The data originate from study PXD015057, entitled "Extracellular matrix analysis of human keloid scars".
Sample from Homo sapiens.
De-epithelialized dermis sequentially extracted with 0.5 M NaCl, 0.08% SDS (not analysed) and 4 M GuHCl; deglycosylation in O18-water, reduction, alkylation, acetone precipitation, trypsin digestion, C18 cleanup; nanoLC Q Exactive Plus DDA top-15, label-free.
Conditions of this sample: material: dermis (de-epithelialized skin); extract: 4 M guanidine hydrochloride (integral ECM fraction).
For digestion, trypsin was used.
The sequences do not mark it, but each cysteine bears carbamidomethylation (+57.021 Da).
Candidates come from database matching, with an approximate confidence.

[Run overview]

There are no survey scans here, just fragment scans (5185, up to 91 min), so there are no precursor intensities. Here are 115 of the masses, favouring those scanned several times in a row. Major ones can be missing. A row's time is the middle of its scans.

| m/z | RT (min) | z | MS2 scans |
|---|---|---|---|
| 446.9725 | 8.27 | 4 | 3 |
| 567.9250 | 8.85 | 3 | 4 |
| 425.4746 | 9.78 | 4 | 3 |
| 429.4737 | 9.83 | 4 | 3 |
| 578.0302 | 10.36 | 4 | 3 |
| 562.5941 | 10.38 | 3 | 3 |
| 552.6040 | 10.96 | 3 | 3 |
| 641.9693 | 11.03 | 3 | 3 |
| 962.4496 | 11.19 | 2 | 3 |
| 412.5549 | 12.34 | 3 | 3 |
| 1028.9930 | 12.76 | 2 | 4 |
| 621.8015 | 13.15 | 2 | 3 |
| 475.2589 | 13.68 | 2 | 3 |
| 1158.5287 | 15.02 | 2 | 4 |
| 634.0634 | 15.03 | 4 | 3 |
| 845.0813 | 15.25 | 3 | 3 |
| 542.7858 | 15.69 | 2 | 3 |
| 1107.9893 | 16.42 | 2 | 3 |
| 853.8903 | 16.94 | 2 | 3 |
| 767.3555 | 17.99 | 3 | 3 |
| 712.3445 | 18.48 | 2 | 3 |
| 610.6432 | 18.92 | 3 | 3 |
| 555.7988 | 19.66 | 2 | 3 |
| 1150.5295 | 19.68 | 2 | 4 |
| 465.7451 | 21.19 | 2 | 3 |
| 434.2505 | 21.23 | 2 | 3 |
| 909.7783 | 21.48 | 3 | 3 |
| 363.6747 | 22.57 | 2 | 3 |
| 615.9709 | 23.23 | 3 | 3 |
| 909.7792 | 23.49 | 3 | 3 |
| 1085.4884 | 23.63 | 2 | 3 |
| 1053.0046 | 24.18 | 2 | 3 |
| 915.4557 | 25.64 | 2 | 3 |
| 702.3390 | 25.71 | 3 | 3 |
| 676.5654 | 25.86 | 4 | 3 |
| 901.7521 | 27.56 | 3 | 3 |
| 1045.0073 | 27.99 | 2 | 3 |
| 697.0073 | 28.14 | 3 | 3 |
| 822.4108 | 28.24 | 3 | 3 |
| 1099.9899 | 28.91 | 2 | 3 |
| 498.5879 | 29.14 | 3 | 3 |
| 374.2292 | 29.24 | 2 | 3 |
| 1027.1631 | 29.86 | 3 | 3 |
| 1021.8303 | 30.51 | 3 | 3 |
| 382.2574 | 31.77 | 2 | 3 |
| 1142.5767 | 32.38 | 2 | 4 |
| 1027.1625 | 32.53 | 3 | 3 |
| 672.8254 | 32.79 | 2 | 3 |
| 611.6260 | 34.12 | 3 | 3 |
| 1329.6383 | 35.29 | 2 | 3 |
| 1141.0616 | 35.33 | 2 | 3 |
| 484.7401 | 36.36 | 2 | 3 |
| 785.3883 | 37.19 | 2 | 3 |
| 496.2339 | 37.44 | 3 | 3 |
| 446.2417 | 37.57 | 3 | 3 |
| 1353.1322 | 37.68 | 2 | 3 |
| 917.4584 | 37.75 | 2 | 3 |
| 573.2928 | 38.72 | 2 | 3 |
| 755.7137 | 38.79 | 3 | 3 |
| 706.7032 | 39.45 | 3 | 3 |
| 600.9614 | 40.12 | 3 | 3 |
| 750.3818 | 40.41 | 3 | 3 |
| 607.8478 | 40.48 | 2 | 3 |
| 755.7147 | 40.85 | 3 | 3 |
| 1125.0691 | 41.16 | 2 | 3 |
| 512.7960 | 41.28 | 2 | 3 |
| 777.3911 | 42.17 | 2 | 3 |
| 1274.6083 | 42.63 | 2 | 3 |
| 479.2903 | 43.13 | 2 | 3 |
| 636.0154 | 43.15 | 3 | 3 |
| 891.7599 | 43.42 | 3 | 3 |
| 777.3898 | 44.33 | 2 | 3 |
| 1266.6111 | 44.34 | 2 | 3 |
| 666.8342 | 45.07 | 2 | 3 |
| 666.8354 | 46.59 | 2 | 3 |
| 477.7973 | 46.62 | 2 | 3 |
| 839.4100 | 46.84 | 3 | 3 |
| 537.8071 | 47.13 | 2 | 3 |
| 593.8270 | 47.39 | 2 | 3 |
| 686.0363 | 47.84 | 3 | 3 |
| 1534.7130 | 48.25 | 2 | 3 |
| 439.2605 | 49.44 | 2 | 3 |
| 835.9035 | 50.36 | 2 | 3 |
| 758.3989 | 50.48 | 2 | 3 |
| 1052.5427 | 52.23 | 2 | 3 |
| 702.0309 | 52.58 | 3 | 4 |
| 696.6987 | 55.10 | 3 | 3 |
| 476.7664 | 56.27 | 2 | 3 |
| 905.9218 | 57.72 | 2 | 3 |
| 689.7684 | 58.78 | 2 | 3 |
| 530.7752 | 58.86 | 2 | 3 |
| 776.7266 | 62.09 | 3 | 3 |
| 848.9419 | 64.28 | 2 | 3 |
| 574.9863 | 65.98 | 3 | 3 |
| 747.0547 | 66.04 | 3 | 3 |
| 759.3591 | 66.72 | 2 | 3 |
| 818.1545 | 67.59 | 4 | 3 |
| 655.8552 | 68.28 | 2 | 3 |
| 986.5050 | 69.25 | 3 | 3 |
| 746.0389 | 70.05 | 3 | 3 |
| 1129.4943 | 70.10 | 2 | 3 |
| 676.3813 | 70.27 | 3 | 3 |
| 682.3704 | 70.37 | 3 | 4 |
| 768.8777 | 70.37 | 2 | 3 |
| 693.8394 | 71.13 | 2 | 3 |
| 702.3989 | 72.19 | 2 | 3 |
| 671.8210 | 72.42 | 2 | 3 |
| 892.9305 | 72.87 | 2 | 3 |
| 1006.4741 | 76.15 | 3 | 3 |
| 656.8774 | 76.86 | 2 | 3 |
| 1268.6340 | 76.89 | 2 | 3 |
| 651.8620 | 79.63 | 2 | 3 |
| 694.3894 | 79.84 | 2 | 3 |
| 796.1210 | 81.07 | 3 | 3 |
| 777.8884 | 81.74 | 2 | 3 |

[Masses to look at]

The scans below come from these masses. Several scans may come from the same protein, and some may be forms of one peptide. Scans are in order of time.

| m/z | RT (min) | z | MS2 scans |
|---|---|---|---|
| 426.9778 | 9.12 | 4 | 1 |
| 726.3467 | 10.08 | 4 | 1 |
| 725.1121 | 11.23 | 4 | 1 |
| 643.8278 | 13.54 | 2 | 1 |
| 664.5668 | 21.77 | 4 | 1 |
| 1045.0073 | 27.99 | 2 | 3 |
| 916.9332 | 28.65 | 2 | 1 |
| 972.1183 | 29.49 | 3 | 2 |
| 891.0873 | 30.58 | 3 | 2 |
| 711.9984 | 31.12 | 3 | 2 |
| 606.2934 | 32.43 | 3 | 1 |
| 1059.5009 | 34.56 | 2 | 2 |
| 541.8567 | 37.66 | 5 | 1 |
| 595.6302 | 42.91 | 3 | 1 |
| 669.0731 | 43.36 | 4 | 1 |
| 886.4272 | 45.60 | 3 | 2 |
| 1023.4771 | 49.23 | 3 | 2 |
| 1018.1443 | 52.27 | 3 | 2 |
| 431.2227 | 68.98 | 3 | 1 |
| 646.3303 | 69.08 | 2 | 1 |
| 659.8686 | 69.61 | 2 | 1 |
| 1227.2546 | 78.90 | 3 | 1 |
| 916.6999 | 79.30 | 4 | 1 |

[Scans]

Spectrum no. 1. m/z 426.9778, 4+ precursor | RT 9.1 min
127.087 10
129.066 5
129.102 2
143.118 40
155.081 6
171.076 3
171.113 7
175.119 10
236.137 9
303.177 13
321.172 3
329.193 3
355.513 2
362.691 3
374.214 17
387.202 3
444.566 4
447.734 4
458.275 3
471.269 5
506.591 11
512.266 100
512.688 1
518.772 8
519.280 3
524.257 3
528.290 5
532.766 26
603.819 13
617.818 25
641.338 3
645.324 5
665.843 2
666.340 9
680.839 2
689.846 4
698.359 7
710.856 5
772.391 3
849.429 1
Peak assignments:
* 175.119 = y1 +R
* 303.177 = y3 +GA
* 374.214 = y4 +A
* 471.269 = y5 +P
* 236.137 = y5(2+)
* 528.290 = y6 +G
* 641.338 = y7 +P[+15.9949]
* 321.172 = y7(2+)
* 512.266 = y16(3+)
* 171.113 = b2 +GL
* 617.818 = b13(2+)
* 666.340 = b14(2+) +P
* 444.566 = b14(3+)
* 849.429 = y10-17
* 143.118 = a2
* 127.087 = int(PG-28)
* 129.066 = int(GA)
* 155.081 = int(PG)
* 171.076 = int(P[+15.9949]G)
Leading candidate: GLP[+15.9949]GERGRPGAP[+15.9949]GPAGAR
Reliability: very weak, 20%
Alternatives: GLPGERGRP[+15.9949]GAP[+15.9949]GPAGAR, very weak, 15%

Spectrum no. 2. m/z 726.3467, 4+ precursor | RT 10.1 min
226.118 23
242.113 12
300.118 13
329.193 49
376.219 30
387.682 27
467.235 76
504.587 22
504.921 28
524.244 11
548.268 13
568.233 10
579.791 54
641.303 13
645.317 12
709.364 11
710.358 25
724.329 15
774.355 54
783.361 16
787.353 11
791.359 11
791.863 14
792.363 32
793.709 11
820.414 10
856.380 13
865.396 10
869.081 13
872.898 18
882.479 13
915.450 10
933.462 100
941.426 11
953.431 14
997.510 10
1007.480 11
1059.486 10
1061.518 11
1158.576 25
Peak assignments:
* 376.219 = y4
* 548.268 = y6 +GD
* 820.414 = y9 +GSK
* 933.462 = y10 +P[+15.9949]
* 467.235 = y10(2+)
* 1061.518 = y12 +GA
* 1158.576 = y13 +P
* 579.791 = y13(2+)
* 1007.480 = y22(2+)
* 793.709 = y27(3+)
* 242.113 = b3 +GPS
* 524.244 = b6 +GPQ
* 792.363 = b10
* 1059.486 = b13 +PP[+15.9949]G
* 872.898 = b20(2+)
* 915.450 = y10-18
* 774.355 = b10-18
* 941.426 = b22-17(2+)
* 226.118 = int(PQ)
Leading candidate: GPSGPQGPGGPP[+15.9949]GP[+15.9949]KGNSGEPGAP[+15.9949]GSKGDTGAK
Reliability: very weak, 35%

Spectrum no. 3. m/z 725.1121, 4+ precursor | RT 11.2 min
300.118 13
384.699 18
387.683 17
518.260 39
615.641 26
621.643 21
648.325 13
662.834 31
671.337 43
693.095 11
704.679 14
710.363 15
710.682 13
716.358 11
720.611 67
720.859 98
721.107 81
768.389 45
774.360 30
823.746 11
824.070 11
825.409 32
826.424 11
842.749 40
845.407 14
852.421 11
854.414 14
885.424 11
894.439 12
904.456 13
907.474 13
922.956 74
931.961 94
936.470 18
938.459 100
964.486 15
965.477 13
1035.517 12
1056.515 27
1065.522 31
Peak assignments:
* 671.337 = y7
* 768.389 = y8 +P
* 384.699 = y8(2+)
* 825.409 = y9 +G
* 938.459 = y10 +P[+15.9949]
* 1035.517 = y11 +P
* 518.260 = y11(2+)
* 852.421 = y18(2+)
* 936.470 = y20(2+) +PA
* 823.746 = y26(3+)
* 842.749 = y27(3+) +G
* 904.456 = y29(3+) +GK
* 931.961 = b20(2+)
* 621.643 = b20(3+)
* 1065.522 = b23(2+) +PP[+15.9949]G
* 710.682 = b23(3+)
* 845.407 = b18-17(2+)
* 894.439 = b19-18(2+)
* 922.956 = b20-18(2+)
* 1056.515 = b23-18(2+)
* 720.611 = precursor-18(4+)
* 720.859 = precursor-17(4+)
* 300.118 = int(P[+15.9949]GE)
* 721.107 = precursor-17(4+) M+1
Leading candidate: EGGKGPRGETGPAGRP[+15.9949]GEVGPP[+15.9949]GPP[+15.9949]GPAGEK
Reliability: very weak, 30%

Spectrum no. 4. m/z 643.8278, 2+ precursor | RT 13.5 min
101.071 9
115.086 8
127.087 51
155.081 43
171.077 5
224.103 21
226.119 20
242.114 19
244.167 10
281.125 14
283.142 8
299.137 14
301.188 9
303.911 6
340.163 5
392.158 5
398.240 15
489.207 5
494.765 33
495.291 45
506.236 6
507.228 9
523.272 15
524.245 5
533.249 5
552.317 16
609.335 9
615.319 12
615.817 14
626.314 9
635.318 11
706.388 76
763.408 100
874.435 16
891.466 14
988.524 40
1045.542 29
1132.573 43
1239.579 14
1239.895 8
Peak assignments:
* 244.167 = y2 +PK
* 301.188 = y3 +G
* 398.240 = y4 +P
* 495.291 = y5 +P
* 552.317 = y6 +G
* 609.335 = y7 +G
* 706.388 = y8 +P
* 763.408 = y9 +G
* 891.466 = y10 +Q
* 988.524 = y11 +P
* 494.765 = y11(2+)
* 1045.542 = y12 +G
* 523.272 = y12(2+)
* 1132.573 = y13 +S
* 615.319 = y14(2+) +P
* 155.081 = b2 +GP
* 242.114 = b3 +S
* 299.137 = b4 +G
* 524.245 = b6 +PQ
* 874.435 = y10-17
* 224.103 = b3-18
* 281.125 = b4-18
* 506.236 = b6-18
* 507.228 = b6-17
* 127.087 = a2
* 635.318 = precursor-17(2+)
* 226.119 = int(PQ)
* 283.142 = int(GPQ)
* 340.163 = int(GPQG)
* 101.071 = Q immonium
* 615.817 = y14(2+) M+1
Leading candidate: GPSGPQGPGGPPGPK
Reliability: very strong, 99%

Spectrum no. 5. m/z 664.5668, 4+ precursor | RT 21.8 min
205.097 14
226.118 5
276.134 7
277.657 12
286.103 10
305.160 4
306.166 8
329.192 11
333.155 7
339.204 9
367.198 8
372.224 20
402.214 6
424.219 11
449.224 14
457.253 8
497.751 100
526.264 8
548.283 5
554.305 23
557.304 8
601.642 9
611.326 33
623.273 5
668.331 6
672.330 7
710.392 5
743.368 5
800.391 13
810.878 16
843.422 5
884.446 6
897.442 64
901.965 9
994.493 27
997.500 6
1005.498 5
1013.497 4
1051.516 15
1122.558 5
Peak assignments:
* 372.224 = y4
* 557.304 = y6 +GQ
* 672.330 = y7 +D
* 743.368 = y8 +A
* 800.391 = y9 +G
* 897.442 = y10 +P
* 449.224 = y10(2+)
* 994.493 = y11 +P
* 497.751 = y11(2+)
* 1051.516 = y12 +G
* 526.264 = y12(2+)
* 1122.558 = y13 +A
* 226.118 = b3 +GAP
* 205.097 = int(GF)
* 276.134 = int(AGF)
* 333.155 = int(GFAG)
Leading candidate: GAPGDRGEPGPP[+15.9949]GPAGFAGPPGADGQPGAK
Reliability: very weak, 15%
Alternatives: GAPGDRGEP[+15.9949]GPPGPAGFAGPPGADGQPGAK, very weak, 15%; GAP[+15.9949]GDRGEPGPPGPAGFAGPPGADGQPGAK, very weak, 5%

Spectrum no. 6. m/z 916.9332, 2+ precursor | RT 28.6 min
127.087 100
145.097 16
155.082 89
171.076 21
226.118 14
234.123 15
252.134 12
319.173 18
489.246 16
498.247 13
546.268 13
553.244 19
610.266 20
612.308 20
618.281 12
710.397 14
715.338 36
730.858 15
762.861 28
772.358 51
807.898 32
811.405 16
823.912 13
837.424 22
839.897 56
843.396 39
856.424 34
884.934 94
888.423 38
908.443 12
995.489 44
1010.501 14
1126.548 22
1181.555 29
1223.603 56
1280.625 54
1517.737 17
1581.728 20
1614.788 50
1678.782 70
Peak assignments:
* 319.173 = y3 +SGR
* 618.281 = y6 +P[+15.9949]GE
* 715.338 = y7 +P
* 772.358 = y8 +G
* 843.396 = y9 +A
* 1126.548 = y12 +P[+15.9949]GL
* 1223.603 = y13 +P
* 612.308 = y13(2+)
* 1280.625 = y14 +G
* 762.861 = y16(2+) +PM[+15.9949]
* 1581.728 = y17 +G
* 1678.782 = y18 +P
* 839.897 = y18(2+)
* 888.423 = y19(2+) +P
* 155.082 = b2 +GP
* 252.134 = b3 +P
* 553.244 = b6 +GPM[+15.9949]
* 610.266 = b7 +G
* 995.489 = y11-18
* 498.247 = y11-18(2+)
* 730.858 = y16-64(2+)
* 1517.737 = y17-64
* 1614.788 = y18-64
* 807.898 = y18-64(2+)
* 856.424 = y19-64(2+)
* 234.123 = b3-18
* 489.246 = b6-64
* 546.268 = b7-64
* 127.087 = a2
* 884.934 = precursor-64(2+)
* 171.076 = int(P[+15.9949]G)
* 226.118 = int(AGP)
Leading candidate: GPPGPM[+15.9949]GPP[+15.9949]GLAGPP[+15.9949]GESGR
Reliability: weak, 45%
Alternatives: GPPGP[+15.9949]MGPP[+15.9949]GLAGPP[+15.9949]GESGR, very weak, 25%

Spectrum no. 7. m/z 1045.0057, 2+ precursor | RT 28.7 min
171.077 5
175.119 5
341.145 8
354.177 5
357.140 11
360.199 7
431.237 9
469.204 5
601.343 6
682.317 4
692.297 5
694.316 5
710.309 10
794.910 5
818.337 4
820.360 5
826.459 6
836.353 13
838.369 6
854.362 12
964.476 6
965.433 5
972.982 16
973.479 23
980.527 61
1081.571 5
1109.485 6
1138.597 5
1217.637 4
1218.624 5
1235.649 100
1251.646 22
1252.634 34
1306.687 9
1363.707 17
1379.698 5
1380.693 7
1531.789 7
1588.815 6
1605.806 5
Peak assignments: none
Leading candidate: no peptide assigned

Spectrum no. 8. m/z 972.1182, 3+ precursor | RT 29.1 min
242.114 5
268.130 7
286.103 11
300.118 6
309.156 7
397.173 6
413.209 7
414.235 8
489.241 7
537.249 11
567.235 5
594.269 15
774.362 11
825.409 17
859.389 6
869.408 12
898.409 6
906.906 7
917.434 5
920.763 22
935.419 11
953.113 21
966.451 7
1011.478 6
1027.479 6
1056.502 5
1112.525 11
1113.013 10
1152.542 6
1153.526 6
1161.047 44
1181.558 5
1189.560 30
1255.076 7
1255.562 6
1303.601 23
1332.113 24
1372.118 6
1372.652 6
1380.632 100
Peak assignments:
* 489.241 = y5
* 859.389 = y9
* 906.906 = y19(2+)
* 935.419 = y20(2+) +G
* 1027.479 = y22(2+) +LA
* 1112.525 = y24(2+) +P[+15.9949]G
* 1161.047 = y25(2+) +P
* 1189.560 = y26(2+) +G
* 1255.076 = y27(2+) +M
* 1303.601 = y28(2+) +P
* 1332.113 = y29(2+) +G
* 1380.632 = y30(2+) +P
* 920.763 = y30(3+)
* 953.113 = y31(3+) +P
* 309.156 = b4
* 537.249 = b6 +PM
* 594.269 = b7 +G
* 1255.562 = y13-17
* 898.409 = y19-17(2+)
* 1152.542 = y25-17(2+)
* 1372.118 = y30-17(2+)
* 1181.558 = b14-18
* 966.451 = precursor-17(3+)
* 242.114 = int(GAP[+15.9949])
* 268.130 = int(GPP[+15.9949])
* 300.118 = int(P[+15.9949]GE)
* 397.173 = int(PP[+15.9949]GE)
Leading candidate: GPPGPMGPP[+15.9949]GLAGPP[+15.9949]GESGREGAP[+15.9949]GAEGSP[+15.9949]GR
Reliability: very weak, 35%

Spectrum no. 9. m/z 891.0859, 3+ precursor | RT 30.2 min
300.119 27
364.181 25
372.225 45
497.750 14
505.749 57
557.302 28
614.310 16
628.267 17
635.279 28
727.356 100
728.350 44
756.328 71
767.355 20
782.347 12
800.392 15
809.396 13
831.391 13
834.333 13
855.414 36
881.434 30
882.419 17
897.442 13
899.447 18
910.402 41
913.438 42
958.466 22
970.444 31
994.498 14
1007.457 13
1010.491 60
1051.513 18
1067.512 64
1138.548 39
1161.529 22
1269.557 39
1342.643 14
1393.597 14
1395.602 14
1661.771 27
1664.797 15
Peak assignments:
* 372.225 = y4
* 557.302 = y6 +GQ
* 800.392 = y9 +GAD
* 913.438 = y10 +P[+15.9949]
* 1010.491 = y11 +P
* 505.749 = y11(2+)
* 1067.512 = y12 +G
* 1138.548 = y13 +A
* 1342.643 = y15 +GF
* 1664.797 = y19
* 881.434 = y20(2+) +P
* 958.466 = y22(2+) +PG
* 756.328 = b8
* 910.402 = b10 +PG
* 1007.457 = b11 +P
* 1161.529 = b13 +PG
* 767.355 = b17(2+)
* 1661.771 = b19 +AG
* 831.391 = b19(2+)
* 628.267 = int(P[+15.9949]GDRGE)
Leading candidate: GAP[+15.9949]GDRGEPGPPGPAGFAGPP[+15.9949]GADGQPGAK
Reliability: very weak, 35%

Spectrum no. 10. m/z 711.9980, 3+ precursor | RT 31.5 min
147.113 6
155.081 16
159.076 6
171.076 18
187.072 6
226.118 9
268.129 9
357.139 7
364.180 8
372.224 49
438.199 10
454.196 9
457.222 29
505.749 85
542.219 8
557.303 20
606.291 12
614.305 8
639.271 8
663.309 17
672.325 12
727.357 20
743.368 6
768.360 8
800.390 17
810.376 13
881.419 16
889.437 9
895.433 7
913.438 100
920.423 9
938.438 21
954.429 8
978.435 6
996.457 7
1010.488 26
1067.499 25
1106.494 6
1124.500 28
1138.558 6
Peak assignments:
* 147.113 = y1 +K
* 372.224 = y4 +PGA
* 557.303 = y6 +GQ
* 672.325 = y7 +D
* 743.368 = y8 +A
* 800.390 = y9 +G
* 913.438 = y10 +P[+15.9949]
* 457.222 = y10(2+)
* 1010.488 = y11 +P
* 505.749 = y11(2+)
* 1138.558 = y13 +AG
* 889.437 = y20(2+)
* 187.072 = b2 +GE
* 357.139 = b4 +P[+15.9949]G
* 454.196 = b5 +P
* 1124.500 = b13
* 895.433 = y10-18
* 663.309 = y15-17(2+)
* 978.435 = b11-18
* 1106.494 = b13-18
* 159.076 = a2
* 1067.499 = precursor(2+)
* 155.081 = int(GP)
* 171.076 = int(P[+15.9949]G)
* 226.118 = int(QP)
* 268.129 = int(P[+15.9949]GP)
* 438.199 = int(P[+15.9949]GPP[+15.9949]G)
* 542.219 = int(P[+15.9949]GADGQ)
Leading candidate: GEP[+15.9949]GPP[+15.9949]GPAGFAGPP[+15.9949]GADGQPGAK
Reliability: moderate, 65%

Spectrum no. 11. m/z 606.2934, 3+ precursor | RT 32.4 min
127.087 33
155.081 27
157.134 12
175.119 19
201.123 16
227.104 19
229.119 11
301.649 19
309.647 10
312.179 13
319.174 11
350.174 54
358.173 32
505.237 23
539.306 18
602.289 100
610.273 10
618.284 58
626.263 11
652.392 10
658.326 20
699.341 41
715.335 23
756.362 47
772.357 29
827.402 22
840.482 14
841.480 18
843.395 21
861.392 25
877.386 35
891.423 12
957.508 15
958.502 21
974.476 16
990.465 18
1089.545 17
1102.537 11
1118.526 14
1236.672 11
Peak assignments:
* 175.119 = y1 +R
* 319.174 = y3 +SG
* 505.237 = y5 +GE
* 602.289 = y6 +P
* 301.649 = y6(2+)
* 699.341 = y7 +P
* 350.174 = y7(2+)
* 756.362 = y8 +G
* 827.402 = y9 +A
* 155.081 = b2 +GP
* 877.386 = b10
* 990.465 = b11 +L
* 1118.526 = b13 +AG
* 127.087 = a2
Leading candidate: GPP[+15.9949]GPMGPP[+15.9949]GLAGPPGESGR
Reliability: weak, 40%
Alternatives: GPP[+15.9949]GPMGPPGLAGPP[+15.9949]GESGR, very weak, 5%; GPP[+15.9949]GPM[+15.9949]GPPGLAGPPGESGR, very weak, 5%; GPP[+15.9949]GP[+15.9949]MGPPGLAGPPGESGR, very weak, 5%

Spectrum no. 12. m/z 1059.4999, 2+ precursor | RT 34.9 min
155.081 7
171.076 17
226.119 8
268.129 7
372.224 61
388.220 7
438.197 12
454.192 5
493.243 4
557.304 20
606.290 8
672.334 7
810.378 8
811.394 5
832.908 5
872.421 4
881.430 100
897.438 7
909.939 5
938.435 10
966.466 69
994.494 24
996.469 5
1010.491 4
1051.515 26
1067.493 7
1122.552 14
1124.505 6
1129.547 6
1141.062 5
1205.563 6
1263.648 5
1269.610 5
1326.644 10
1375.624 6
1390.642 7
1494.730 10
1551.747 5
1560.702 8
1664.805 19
Peak assignments:
* 372.224 = y4
* 557.304 = y6 +GQ
* 672.334 = y7 +D
* 897.438 = y10 +PGA
* 994.494 = y11 +P
* 1051.515 = y12 +G
* 1122.552 = y13 +A
* 1269.610 = y14 +F
* 1326.644 = y15 +G
* 1494.730 = y17 +PA
* 1551.747 = y18 +G
* 1664.805 = y19 +P[+15.9949]
* 832.908 = y19(2+)
* 881.430 = y20(2+) +P
* 909.939 = y21(2+) +G
* 966.466 = y22(2+) +P[+15.9949]
* 454.192 = b5
* 1124.505 = b13
* 1375.624 = b16 +PPG
* 872.421 = y20-18(2+)
* 155.081 = int(GP)
* 171.076 = int(P[+15.9949]G)
* 226.119 = int(QP)
* 268.129 = int(P[+15.9949]GP)
* 438.197 = int(P[+15.9949]GPP[+15.9949]G)
* 493.243 = int(PP[+15.9949]GPAG)
Leading candidate: GEP[+15.9949]GPP[+15.9949]GPAGFAGPPGADGQPGAK
Reliability: strong, 90%

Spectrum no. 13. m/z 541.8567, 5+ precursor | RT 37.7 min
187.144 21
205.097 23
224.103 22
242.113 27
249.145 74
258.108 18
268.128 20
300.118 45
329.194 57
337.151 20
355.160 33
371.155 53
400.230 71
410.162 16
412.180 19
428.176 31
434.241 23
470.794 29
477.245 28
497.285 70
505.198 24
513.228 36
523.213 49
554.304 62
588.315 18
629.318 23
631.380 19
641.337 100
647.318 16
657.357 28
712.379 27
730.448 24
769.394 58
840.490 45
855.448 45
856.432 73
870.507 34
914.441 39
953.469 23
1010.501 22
Peak assignments:
* 329.194 = y3 +GPR
* 400.230 = y4 +A
* 497.285 = y5 +P
* 249.145 = y5(2+)
* 554.304 = y6 +G
* 641.337 = y7 +S
* 712.379 = y8 +A
* 769.394 = y9 +G
* 856.432 = y10 +S
* 953.469 = y11 +P
* 477.245 = y11(2+)
* 1010.501 = y12 +G
* 205.097 = b2 +GF
* 647.318 = b7
* 914.441 = b10 +PP[+15.9949]G
* 224.103 = int(GPS-18)
* 242.113 = int(GPS)
* 258.108 = int(EQ)
* 268.128 = int(GPP[+15.9949])
* 300.118 = int(P[+15.9949]GE)
* 355.160 = int(PP[+15.9949]GS)
* 371.155 = int(P[+15.9949]GSP[+15.9949])
* 412.180 = int(EQGP)
* 428.176 = int(P[+15.9949]GEQ)
Leading candidate: GFSGLQGPP[+15.9949]GPP[+15.9949]GSP[+15.9949]GEQGPSGASGPAGPR
Reliability: very weak, 30%

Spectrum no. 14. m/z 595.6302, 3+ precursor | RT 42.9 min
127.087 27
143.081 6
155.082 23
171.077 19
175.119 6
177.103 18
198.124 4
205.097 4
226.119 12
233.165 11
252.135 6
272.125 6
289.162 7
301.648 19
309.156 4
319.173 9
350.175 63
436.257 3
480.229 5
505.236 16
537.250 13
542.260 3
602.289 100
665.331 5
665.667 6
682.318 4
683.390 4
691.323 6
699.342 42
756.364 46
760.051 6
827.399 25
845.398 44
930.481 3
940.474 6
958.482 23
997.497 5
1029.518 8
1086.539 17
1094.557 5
Peak assignments:
* 175.119 = y1 +R
* 319.173 = y3 +SG
* 505.236 = y5 +GE
* 602.289 = y6 +P
* 301.648 = y6(2+)
* 699.342 = y7 +P
* 350.175 = y7(2+)
* 756.364 = y8 +G
* 827.399 = y9 +A
* 1094.557 = y12 +PGL
* 155.082 = b2 +GP
* 252.135 = b3 +P
* 309.156 = b4 +G
* 537.250 = b6 +PM
* 691.323 = b8 +GP
* 845.398 = b10 +PG
* 958.482 = b11 +L
* 1029.518 = b12 +A
* 1086.539 = b13 +G
* 682.318 = y7-17
* 127.087 = a2
* 930.481 = a11
* 226.119 = int(AGP)
* 436.257 = int(PPGLA)
* 480.229 = int(PPGPM)
Leading candidate: GPPGPMGPPGLAGPPGESGR
Reliability: very strong, 99%

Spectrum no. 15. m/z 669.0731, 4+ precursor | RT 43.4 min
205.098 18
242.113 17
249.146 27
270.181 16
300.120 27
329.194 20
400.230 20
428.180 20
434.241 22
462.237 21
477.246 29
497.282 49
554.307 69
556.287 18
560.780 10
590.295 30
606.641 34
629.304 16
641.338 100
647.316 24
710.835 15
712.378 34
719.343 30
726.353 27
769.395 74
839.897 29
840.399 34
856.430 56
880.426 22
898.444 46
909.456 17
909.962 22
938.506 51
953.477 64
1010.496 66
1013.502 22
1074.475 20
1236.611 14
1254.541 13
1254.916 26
Peak assignments:
* 329.194 = y3 +GPR
* 400.230 = y4 +A
* 497.282 = y5 +P
* 249.146 = y5(2+)
* 554.307 = y6 +G
* 641.338 = y7 +S
* 712.378 = y8 +A
* 769.395 = y9 +G
* 856.430 = y10 +S
* 953.477 = y11 +P
* 477.246 = y11(2+)
* 1010.496 = y12 +G
* 719.343 = y16(2+)
* 839.897 = y19(2+) +PGS
* 205.098 = b2 +GF
* 462.237 = b5 +SGL
* 590.295 = b6 +Q
* 647.316 = b7 +G
* 898.444 = b10 +PPG
* 1236.611 = b14
* 560.780 = y13-18(2+)
* 710.835 = y16-17(2+)
* 629.304 = b7-18
* 726.353 = b8-18
* 880.426 = b10-18
* 434.241 = a5
* 242.113 = int(PGS)
* 300.120 = int(P[+15.9949]GE)
* 428.180 = int(P[+15.9949]GEQ)
* 840.399 = y19(2+) M+1
Leading candidate: GFSGLQGPPGPPGSP[+15.9949]GEQGPSGASGPAGPR
Reliability: moderate, 65%

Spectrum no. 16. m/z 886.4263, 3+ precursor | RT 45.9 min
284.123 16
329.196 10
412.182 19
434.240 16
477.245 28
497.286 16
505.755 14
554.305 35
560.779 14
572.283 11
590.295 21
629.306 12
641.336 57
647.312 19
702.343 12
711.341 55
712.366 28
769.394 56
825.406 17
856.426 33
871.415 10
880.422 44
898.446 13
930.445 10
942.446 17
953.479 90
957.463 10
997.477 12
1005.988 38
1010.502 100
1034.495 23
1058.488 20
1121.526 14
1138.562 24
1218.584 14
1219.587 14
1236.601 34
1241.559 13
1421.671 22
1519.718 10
Peak assignments:
* 329.196 = y3 +GPR
* 497.286 = y5 +PA
* 554.305 = y6 +G
* 641.336 = y7 +S
* 712.366 = y8 +A
* 769.394 = y9 +G
* 856.426 = y10 +S
* 953.479 = y11 +P
* 477.245 = y11(2+)
* 1010.502 = y12 +G
* 505.755 = y12(2+)
* 1138.562 = y13 +Q
* 1421.671 = y16 +PGE
* 711.341 = y16(2+)
* 880.422 = y20(2+)
* 957.463 = y22(2+) +PG
* 1005.988 = y23(2+) +P
* 1034.495 = y24(2+) +G
* 590.295 = b6
* 647.312 = b7 +G
* 898.446 = b10 +PPG
* 1236.601 = b14
* 1519.718 = b17 +PGE
* 1121.526 = y13-17
* 560.779 = y13-18(2+)
* 702.343 = y16-18(2+)
* 871.415 = y20-18(2+)
* 997.477 = y23-17(2+)
* 572.283 = b6-18
* 629.306 = b7-18
* 1218.584 = b14-18
* 1219.587 = b14-17
* 284.123 = int(PGE)
* 412.182 = int(PGEQ)
Leading candidate: GFSGLQGPPGPPGSPGEQGPSGASGPAGPR
Reliability: very strong, 99%

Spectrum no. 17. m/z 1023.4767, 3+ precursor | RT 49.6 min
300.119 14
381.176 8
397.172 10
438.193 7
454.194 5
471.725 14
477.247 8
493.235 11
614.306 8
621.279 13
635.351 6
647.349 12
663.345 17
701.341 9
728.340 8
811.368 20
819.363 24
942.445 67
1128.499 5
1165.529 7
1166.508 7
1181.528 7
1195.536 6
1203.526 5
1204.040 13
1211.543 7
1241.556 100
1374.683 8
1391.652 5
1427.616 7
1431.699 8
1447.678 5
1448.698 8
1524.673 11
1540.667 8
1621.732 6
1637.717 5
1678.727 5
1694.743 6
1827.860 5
Peak assignments:
* 614.306 = y6
* 701.341 = y7 +S
* 942.445 = y10 +P[+15.9949]GA
* 471.725 = y10(2+)
* 1128.499 = y12 +GE
* 1241.556 = y13 +P[+15.9949]
* 621.279 = y13(2+)
* 1427.616 = y15 +GE
* 1524.673 = y16 +P
* 1637.717 = y17 +P[+15.9949]
* 819.363 = y17(2+)
* 1694.743 = y18 +G
* 1211.543 = y25(2+)
* 647.349 = b8
* 1374.683 = b15
* 1431.699 = b16 +G
* 1827.860 = b20
* 300.119 = int(GEP[+15.9949])
* 397.172 = int(P[+15.9949]PGE)
* 454.194 = int(PGEP[+15.9949]G)
* 477.247 = int(PGPPGA)
Leading candidate: GLPGPPGAP[+15.9949]GPQGFQGP[+15.9949]PGEP[+15.9949]GEP[+15.9949]GASGPMGPR
Reliability: very weak, 15%
Alternatives: GLPGP[+15.9949]PGAPGPQGFQGPP[+15.9949]GEP[+15.9949]GEP[+15.9949]GASGPMGPR, very weak, 5%; GLP[+15.9949]GPPGAPGPQGFQGP[+15.9949]PGEP[+15.9949]GEP[+15.9949]GASGPMGPR, very weak, 5%; GLPGPP[+15.9949]GAPGPQGFQGP[+15.9949]PGEP[+15.9949]GEP[+15.9949]GASGPMGPR, very weak, 5%

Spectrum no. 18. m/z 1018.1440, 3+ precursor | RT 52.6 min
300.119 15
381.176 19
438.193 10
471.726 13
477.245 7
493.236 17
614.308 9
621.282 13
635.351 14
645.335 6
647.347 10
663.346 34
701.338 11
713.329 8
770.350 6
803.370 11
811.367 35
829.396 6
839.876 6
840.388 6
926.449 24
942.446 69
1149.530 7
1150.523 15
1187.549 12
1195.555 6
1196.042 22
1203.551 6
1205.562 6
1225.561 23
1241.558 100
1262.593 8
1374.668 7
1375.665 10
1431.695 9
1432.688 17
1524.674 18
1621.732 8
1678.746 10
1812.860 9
Peak assignments:
* 614.308 = y6
* 701.338 = y7 +S
* 829.396 = y9 +GA
* 942.446 = y10 +P[+15.9949]
* 471.726 = y10(2+)
* 1241.558 = y13 +P[+15.9949]GE
* 621.282 = y13(2+)
* 1524.674 = y16 +PGE
* 1621.732 = y17 +P
* 811.367 = y17(2+)
* 1678.746 = y18 +G
* 839.876 = y18(2+)
* 1195.555 = y25(2+)
* 663.346 = b8
* 1374.668 = b15
* 1431.695 = b16 +G
* 645.335 = b8-18
* 635.351 = a8
* 300.119 = int(GEP[+15.9949])
* 381.176 = int(PPGE)
* 477.245 = int(PPGAPG)
* 1375.665 = b15 M+1
Leading candidate: GLP[+15.9949]GPPGAPGPQGFQGPPGEP[+15.9949]GEP[+15.9949]GASGPMGPR
Reliability: very weak, 20%
Alternatives: GLPGPP[+15.9949]GAPGPQGFQGPPGEP[+15.9949]GEP[+15.9949]GASGPMGPR, very weak, 20%

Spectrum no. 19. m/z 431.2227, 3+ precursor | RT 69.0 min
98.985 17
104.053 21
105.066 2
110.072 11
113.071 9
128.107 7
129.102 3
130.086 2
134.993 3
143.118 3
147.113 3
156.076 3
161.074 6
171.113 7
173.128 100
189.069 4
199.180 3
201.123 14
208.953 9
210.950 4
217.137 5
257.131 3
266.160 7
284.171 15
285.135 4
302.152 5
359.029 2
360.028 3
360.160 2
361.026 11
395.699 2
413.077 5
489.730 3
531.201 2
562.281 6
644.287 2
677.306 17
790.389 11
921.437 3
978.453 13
Peak assignments:
* 147.113 = y1 +K
* 284.171 = y2 +H
* 562.281 = y4 +MF
* 677.306 = y5 +D
* 790.389 = y6 +I
* 395.699 = y6(2+)
* 921.437 = y7 +M
* 978.453 = y8 +G
* 489.730 = y8(2+)
* 201.123 = b2 +SI
* 129.102 = y1-18
* 130.086 = y1-17
* 266.160 = y2-18
* 173.128 = a2
* 143.118 = int(IG-28)
* 161.074 = int(GM-28)
* 171.113 = int(IG)
* 189.069 = int(GM)
* 285.135 = int(FH)
* 302.152 = int(IGM)
* 360.160 = int(MID)
* 531.201 = int(DMFH)
* 104.053 = M immonium
* 110.072 = H immonium
Leading candidate: SIIGMIDMFHK
Reliability: very strong, 99%

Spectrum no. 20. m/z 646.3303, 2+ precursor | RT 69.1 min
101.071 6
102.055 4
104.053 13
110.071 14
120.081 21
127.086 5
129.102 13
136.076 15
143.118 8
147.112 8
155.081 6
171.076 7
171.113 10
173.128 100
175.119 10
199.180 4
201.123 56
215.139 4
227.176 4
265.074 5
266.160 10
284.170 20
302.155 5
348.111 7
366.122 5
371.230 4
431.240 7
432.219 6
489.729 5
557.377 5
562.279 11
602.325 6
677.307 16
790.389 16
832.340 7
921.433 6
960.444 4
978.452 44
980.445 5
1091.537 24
The same neutral mass as scan 19, at another charge and at about the same time. The peaks in common include that scan's y1, y2, y4, y5, y6, y7, y8 and y8(2+).
Peak assignments:
* 147.112 = y1 +K
* 284.170 = y2 +H
* 431.240 = y3 +F
* 562.279 = y4 +M
* 677.307 = y5 +D
* 790.389 = y6 +I
* 921.433 = y7 +M
* 978.452 = y8 +G
* 489.729 = y8(2+)
* 1091.537 = y9 +I
* 201.123 = b2 +SI
* 371.230 = b4 +IG
* 129.102 = y1-18
* 266.160 = y2-18
* 960.444 = y8-18
* 173.128 = a2
* 143.118 = int(IG-28)
* 171.113 = int(IG)
* 199.180 = int(II-28)
* 227.176 = int(II)
* 302.155 = int(IGM)
* 104.053 = M immonium
* 110.071 = H immonium
* 120.081 = F immonium
Leading candidate: SIIGMIDMFHK
Reliability: very strong, 99%

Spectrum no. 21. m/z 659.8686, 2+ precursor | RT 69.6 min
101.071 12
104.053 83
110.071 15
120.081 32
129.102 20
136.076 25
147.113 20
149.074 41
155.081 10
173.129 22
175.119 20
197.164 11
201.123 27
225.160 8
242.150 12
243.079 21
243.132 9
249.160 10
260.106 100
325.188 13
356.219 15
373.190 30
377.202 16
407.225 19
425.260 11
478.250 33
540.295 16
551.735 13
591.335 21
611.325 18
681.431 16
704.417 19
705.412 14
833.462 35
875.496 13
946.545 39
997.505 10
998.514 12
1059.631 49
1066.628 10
Peak assignments:
* 147.113 = y1 +K
* 377.202 = y3 +TE
* 478.250 = y4 +T
* 591.335 = y5 +I
* 704.417 = y6 +I
* 833.462 = y7 +E
* 946.545 = y8 +L
* 1059.631 = y9 +L
* 260.106 = b2 +MQ
* 373.190 = b3 +L
* 129.102 = y1-18
* 243.079 = b2-17
* 242.150 = int(QL)
* 243.132 = int(LE)
* 356.219 = int(LLE)
* 101.071 = Q immonium
* 104.053 = M immonium
Leading candidate: MQLLEIITTEK
Reliability: very strong, 99%

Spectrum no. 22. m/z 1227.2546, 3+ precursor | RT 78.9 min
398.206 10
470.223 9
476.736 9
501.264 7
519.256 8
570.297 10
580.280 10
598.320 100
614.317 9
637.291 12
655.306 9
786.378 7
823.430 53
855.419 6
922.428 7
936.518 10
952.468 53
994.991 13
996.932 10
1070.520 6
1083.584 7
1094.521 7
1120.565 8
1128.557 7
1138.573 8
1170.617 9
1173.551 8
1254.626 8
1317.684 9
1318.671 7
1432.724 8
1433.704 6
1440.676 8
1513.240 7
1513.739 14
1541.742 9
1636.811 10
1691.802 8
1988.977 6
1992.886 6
Peak assignments:
* 501.264 = y4
* 598.320 = y5 +P
* 823.430 = y7 +PQ
* 936.518 = y8 +L
* 1083.584 = y9 +F
* 1170.617 = y10 +S
* 1317.684 = y11 +F
* 1432.724 = y12 +D
* 1636.811 = y14 +GF
* 1988.977 = y18
* 994.991 = y18(2+)
* 1120.565 = y21(2+) +PPG
* 1513.240 = y30(2+)
* 1541.742 = y31(2+) +G
* 655.306 = b8
* 922.428 = b11 +PP[+15.9949]G
* 1173.551 = b14 +PPG
* 1440.676 = b17 +PP[+15.9949]G
* 1691.802 = b20 +PPG
* 637.291 = b8-18
* 519.256 = int(PP[+15.9949]GPPG)
* 1513.739 = y30(2+) M+1
Leading candidate: TGDAGPVGPP[+15.9949]GPPGPP[+15.9949]GPPGPPSAGFDFSFLPQPPQEK
Reliability: very weak, 25%
Alternatives: TGDAGPVGPP[+15.9949]GPPGPPGPP[+15.9949]GPPSAGFDFSFLPQPPQEK, very weak, 5%

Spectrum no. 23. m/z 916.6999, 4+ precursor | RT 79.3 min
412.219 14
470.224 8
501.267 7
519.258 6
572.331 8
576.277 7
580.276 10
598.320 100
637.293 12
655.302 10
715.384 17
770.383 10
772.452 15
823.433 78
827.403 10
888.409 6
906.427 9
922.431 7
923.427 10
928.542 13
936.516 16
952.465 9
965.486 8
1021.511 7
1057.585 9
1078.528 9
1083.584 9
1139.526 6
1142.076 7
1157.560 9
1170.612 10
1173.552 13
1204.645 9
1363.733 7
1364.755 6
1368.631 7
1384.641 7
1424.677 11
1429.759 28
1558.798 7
Peak assignments:
* 501.267 = y4
* 598.320 = y5 +P
* 823.433 = y7 +PQ
* 412.219 = y7(2+)
* 936.516 = y8 +L
* 1083.584 = y9 +F
* 1170.612 = y10 +S
* 655.302 = b8
* 906.427 = b11 +PPG
* 1173.552 = b14 +PP[+15.9949]G
* 1424.677 = b17 +PPG
* 580.276 = b7-18
* 637.293 = b8-18
* 888.409 = b11-18
* 519.258 = int(PPGPP[+15.9949]G)
Leading candidate: TGDAGPVGPPGPP[+15.9949]GPPGPPGPPSAGFDFSFLPQPPQEK
Reliability: very weak, 20%
Alternatives: TGDAGPVGPPGPPGPP[+15.9949]GPPGPPSAGFDFSFLPQPPQEK, very weak, 5%; TGDAGPVGPP[+15.9949]GPPGPPGPPGPPSAGFDFSFLPQPPQEK, very weak, 5%

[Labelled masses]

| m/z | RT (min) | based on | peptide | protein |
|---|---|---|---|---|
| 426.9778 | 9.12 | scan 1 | GLP[+15.9949]GERGRPGAP[+15.9949]GPAGAR (only a guess) | COL1A1, if the peptide is right |
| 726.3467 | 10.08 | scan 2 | GPSGPQGPGGPP[+15.9949]GP[+15.9949]KGNSGEPGAP[+15.9949]GSKGDTGAK (only a guess) | COL1A1, if the peptide is right |
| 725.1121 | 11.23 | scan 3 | EGGKGPRGETGPAGRP[+15.9949]GEVGPP[+15.9949]GPP[+15.9949]GPAGEK (only a guess) | COL1A1, if the peptide is right |
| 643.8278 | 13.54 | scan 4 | GPSGPQGPGGPPGPK | COL1A1 |
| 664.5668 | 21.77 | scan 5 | GAPGDRGEPGPP[+15.9949]GPAGFAGPPGADGQPGAK (only a guess) | COL1A1, if the peptide is right |
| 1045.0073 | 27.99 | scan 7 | unassigned | - |
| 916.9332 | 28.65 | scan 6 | GPPGPM[+15.9949]GPP[+15.9949]GLAGPP[+15.9949]GESGR (only a guess) | COL1A1, if the peptide is right |
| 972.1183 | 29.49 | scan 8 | GPPGPMGPP[+15.9949]GLAGPP[+15.9949]GESGREGAP[+15.9949]GAEGSP[+15.9949]GR (only a guess) | COL1A1, if the peptide is right |
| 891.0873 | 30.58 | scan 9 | GAP[+15.9949]GDRGEPGPPGPAGFAGPP[+15.9949]GADGQPGAK (only a guess) | COL1A1, if the peptide is right |
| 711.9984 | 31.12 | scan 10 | GEP[+15.9949]GPP[+15.9949]GPAGFAGPP[+15.9949]GADGQPGAK (uncertain) | COL1A1, if the peptide is right |
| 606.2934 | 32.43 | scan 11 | GPP[+15.9949]GPMGPP[+15.9949]GLAGPPGESGR (only a guess) | COL1A1, if the peptide is right |
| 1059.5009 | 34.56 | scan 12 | GEP[+15.9949]GPP[+15.9949]GPAGFAGPPGADGQPGAK | COL1A1 |
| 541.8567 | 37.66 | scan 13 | GFSGLQGPP[+15.9949]GPP[+15.9949]GSP[+15.9949]GEQGPSGASGPAGPR (only a guess) | COL1A1, if the peptide is right |
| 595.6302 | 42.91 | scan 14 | GPPGPMGPPGLAGPPGESGR | COL1A1 |
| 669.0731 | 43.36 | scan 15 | GFSGLQGPPGPPGSP[+15.9949]GEQGPSGASGPAGPR (uncertain) | COL1A1, if the peptide is right |
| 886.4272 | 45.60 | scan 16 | GFSGLQGPPGPPGSPGEQGPSGASGPAGPR | COL1A1 |
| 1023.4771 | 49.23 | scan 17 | GLPGPPGAP[+15.9949]GPQGFQGP[+15.9949]PGEP[+15.9949]GEP[+15.9949]GASGPMGPR (only a guess) | COL1A1, if the peptide is right |
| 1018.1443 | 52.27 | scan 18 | GLP[+15.9949]GPPGAPGPQGFQGPPGEP[+15.9949]GEP[+15.9949]GASGPMGPR (only a guess) | COL1A1, if the peptide is right |
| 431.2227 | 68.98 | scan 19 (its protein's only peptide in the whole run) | SIIGMIDMFHK | S100A7 (or a close relative) (rests on one peptide) |
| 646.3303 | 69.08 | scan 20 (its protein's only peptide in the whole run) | SIIGMIDMFHK | S100A7 (or a close relative) (rests on one peptide) |
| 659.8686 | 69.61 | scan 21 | MQLLEIITTEK | HADHA |
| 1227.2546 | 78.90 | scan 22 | TGDAGPVGPP[+15.9949]GPPGPP[+15.9949]GPPGPPSAGFDFSFLPQPPQEK (only a guess) | COL1A1, if the peptide is right |
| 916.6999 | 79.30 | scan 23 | TGDAGPVGPPGPP[+15.9949]GPPGPPGPPSAGFDFSFLPQPPQEK (only a guess) | COL1A1, if the peptide is right |

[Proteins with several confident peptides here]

- Scans 4, 12, 14 and 16: 4 peptides of Collagen alpha-1(I) chain (COL1A1, P02452). These scans cover residues 416-430, 803-826, 995-1014 and 1112-1141 of its 1464 residues. Scans 1, 2, 3, 5, 6, 8, 9, 10, 11, 13, 15, 17, 18, 22 and 23 may belong here too.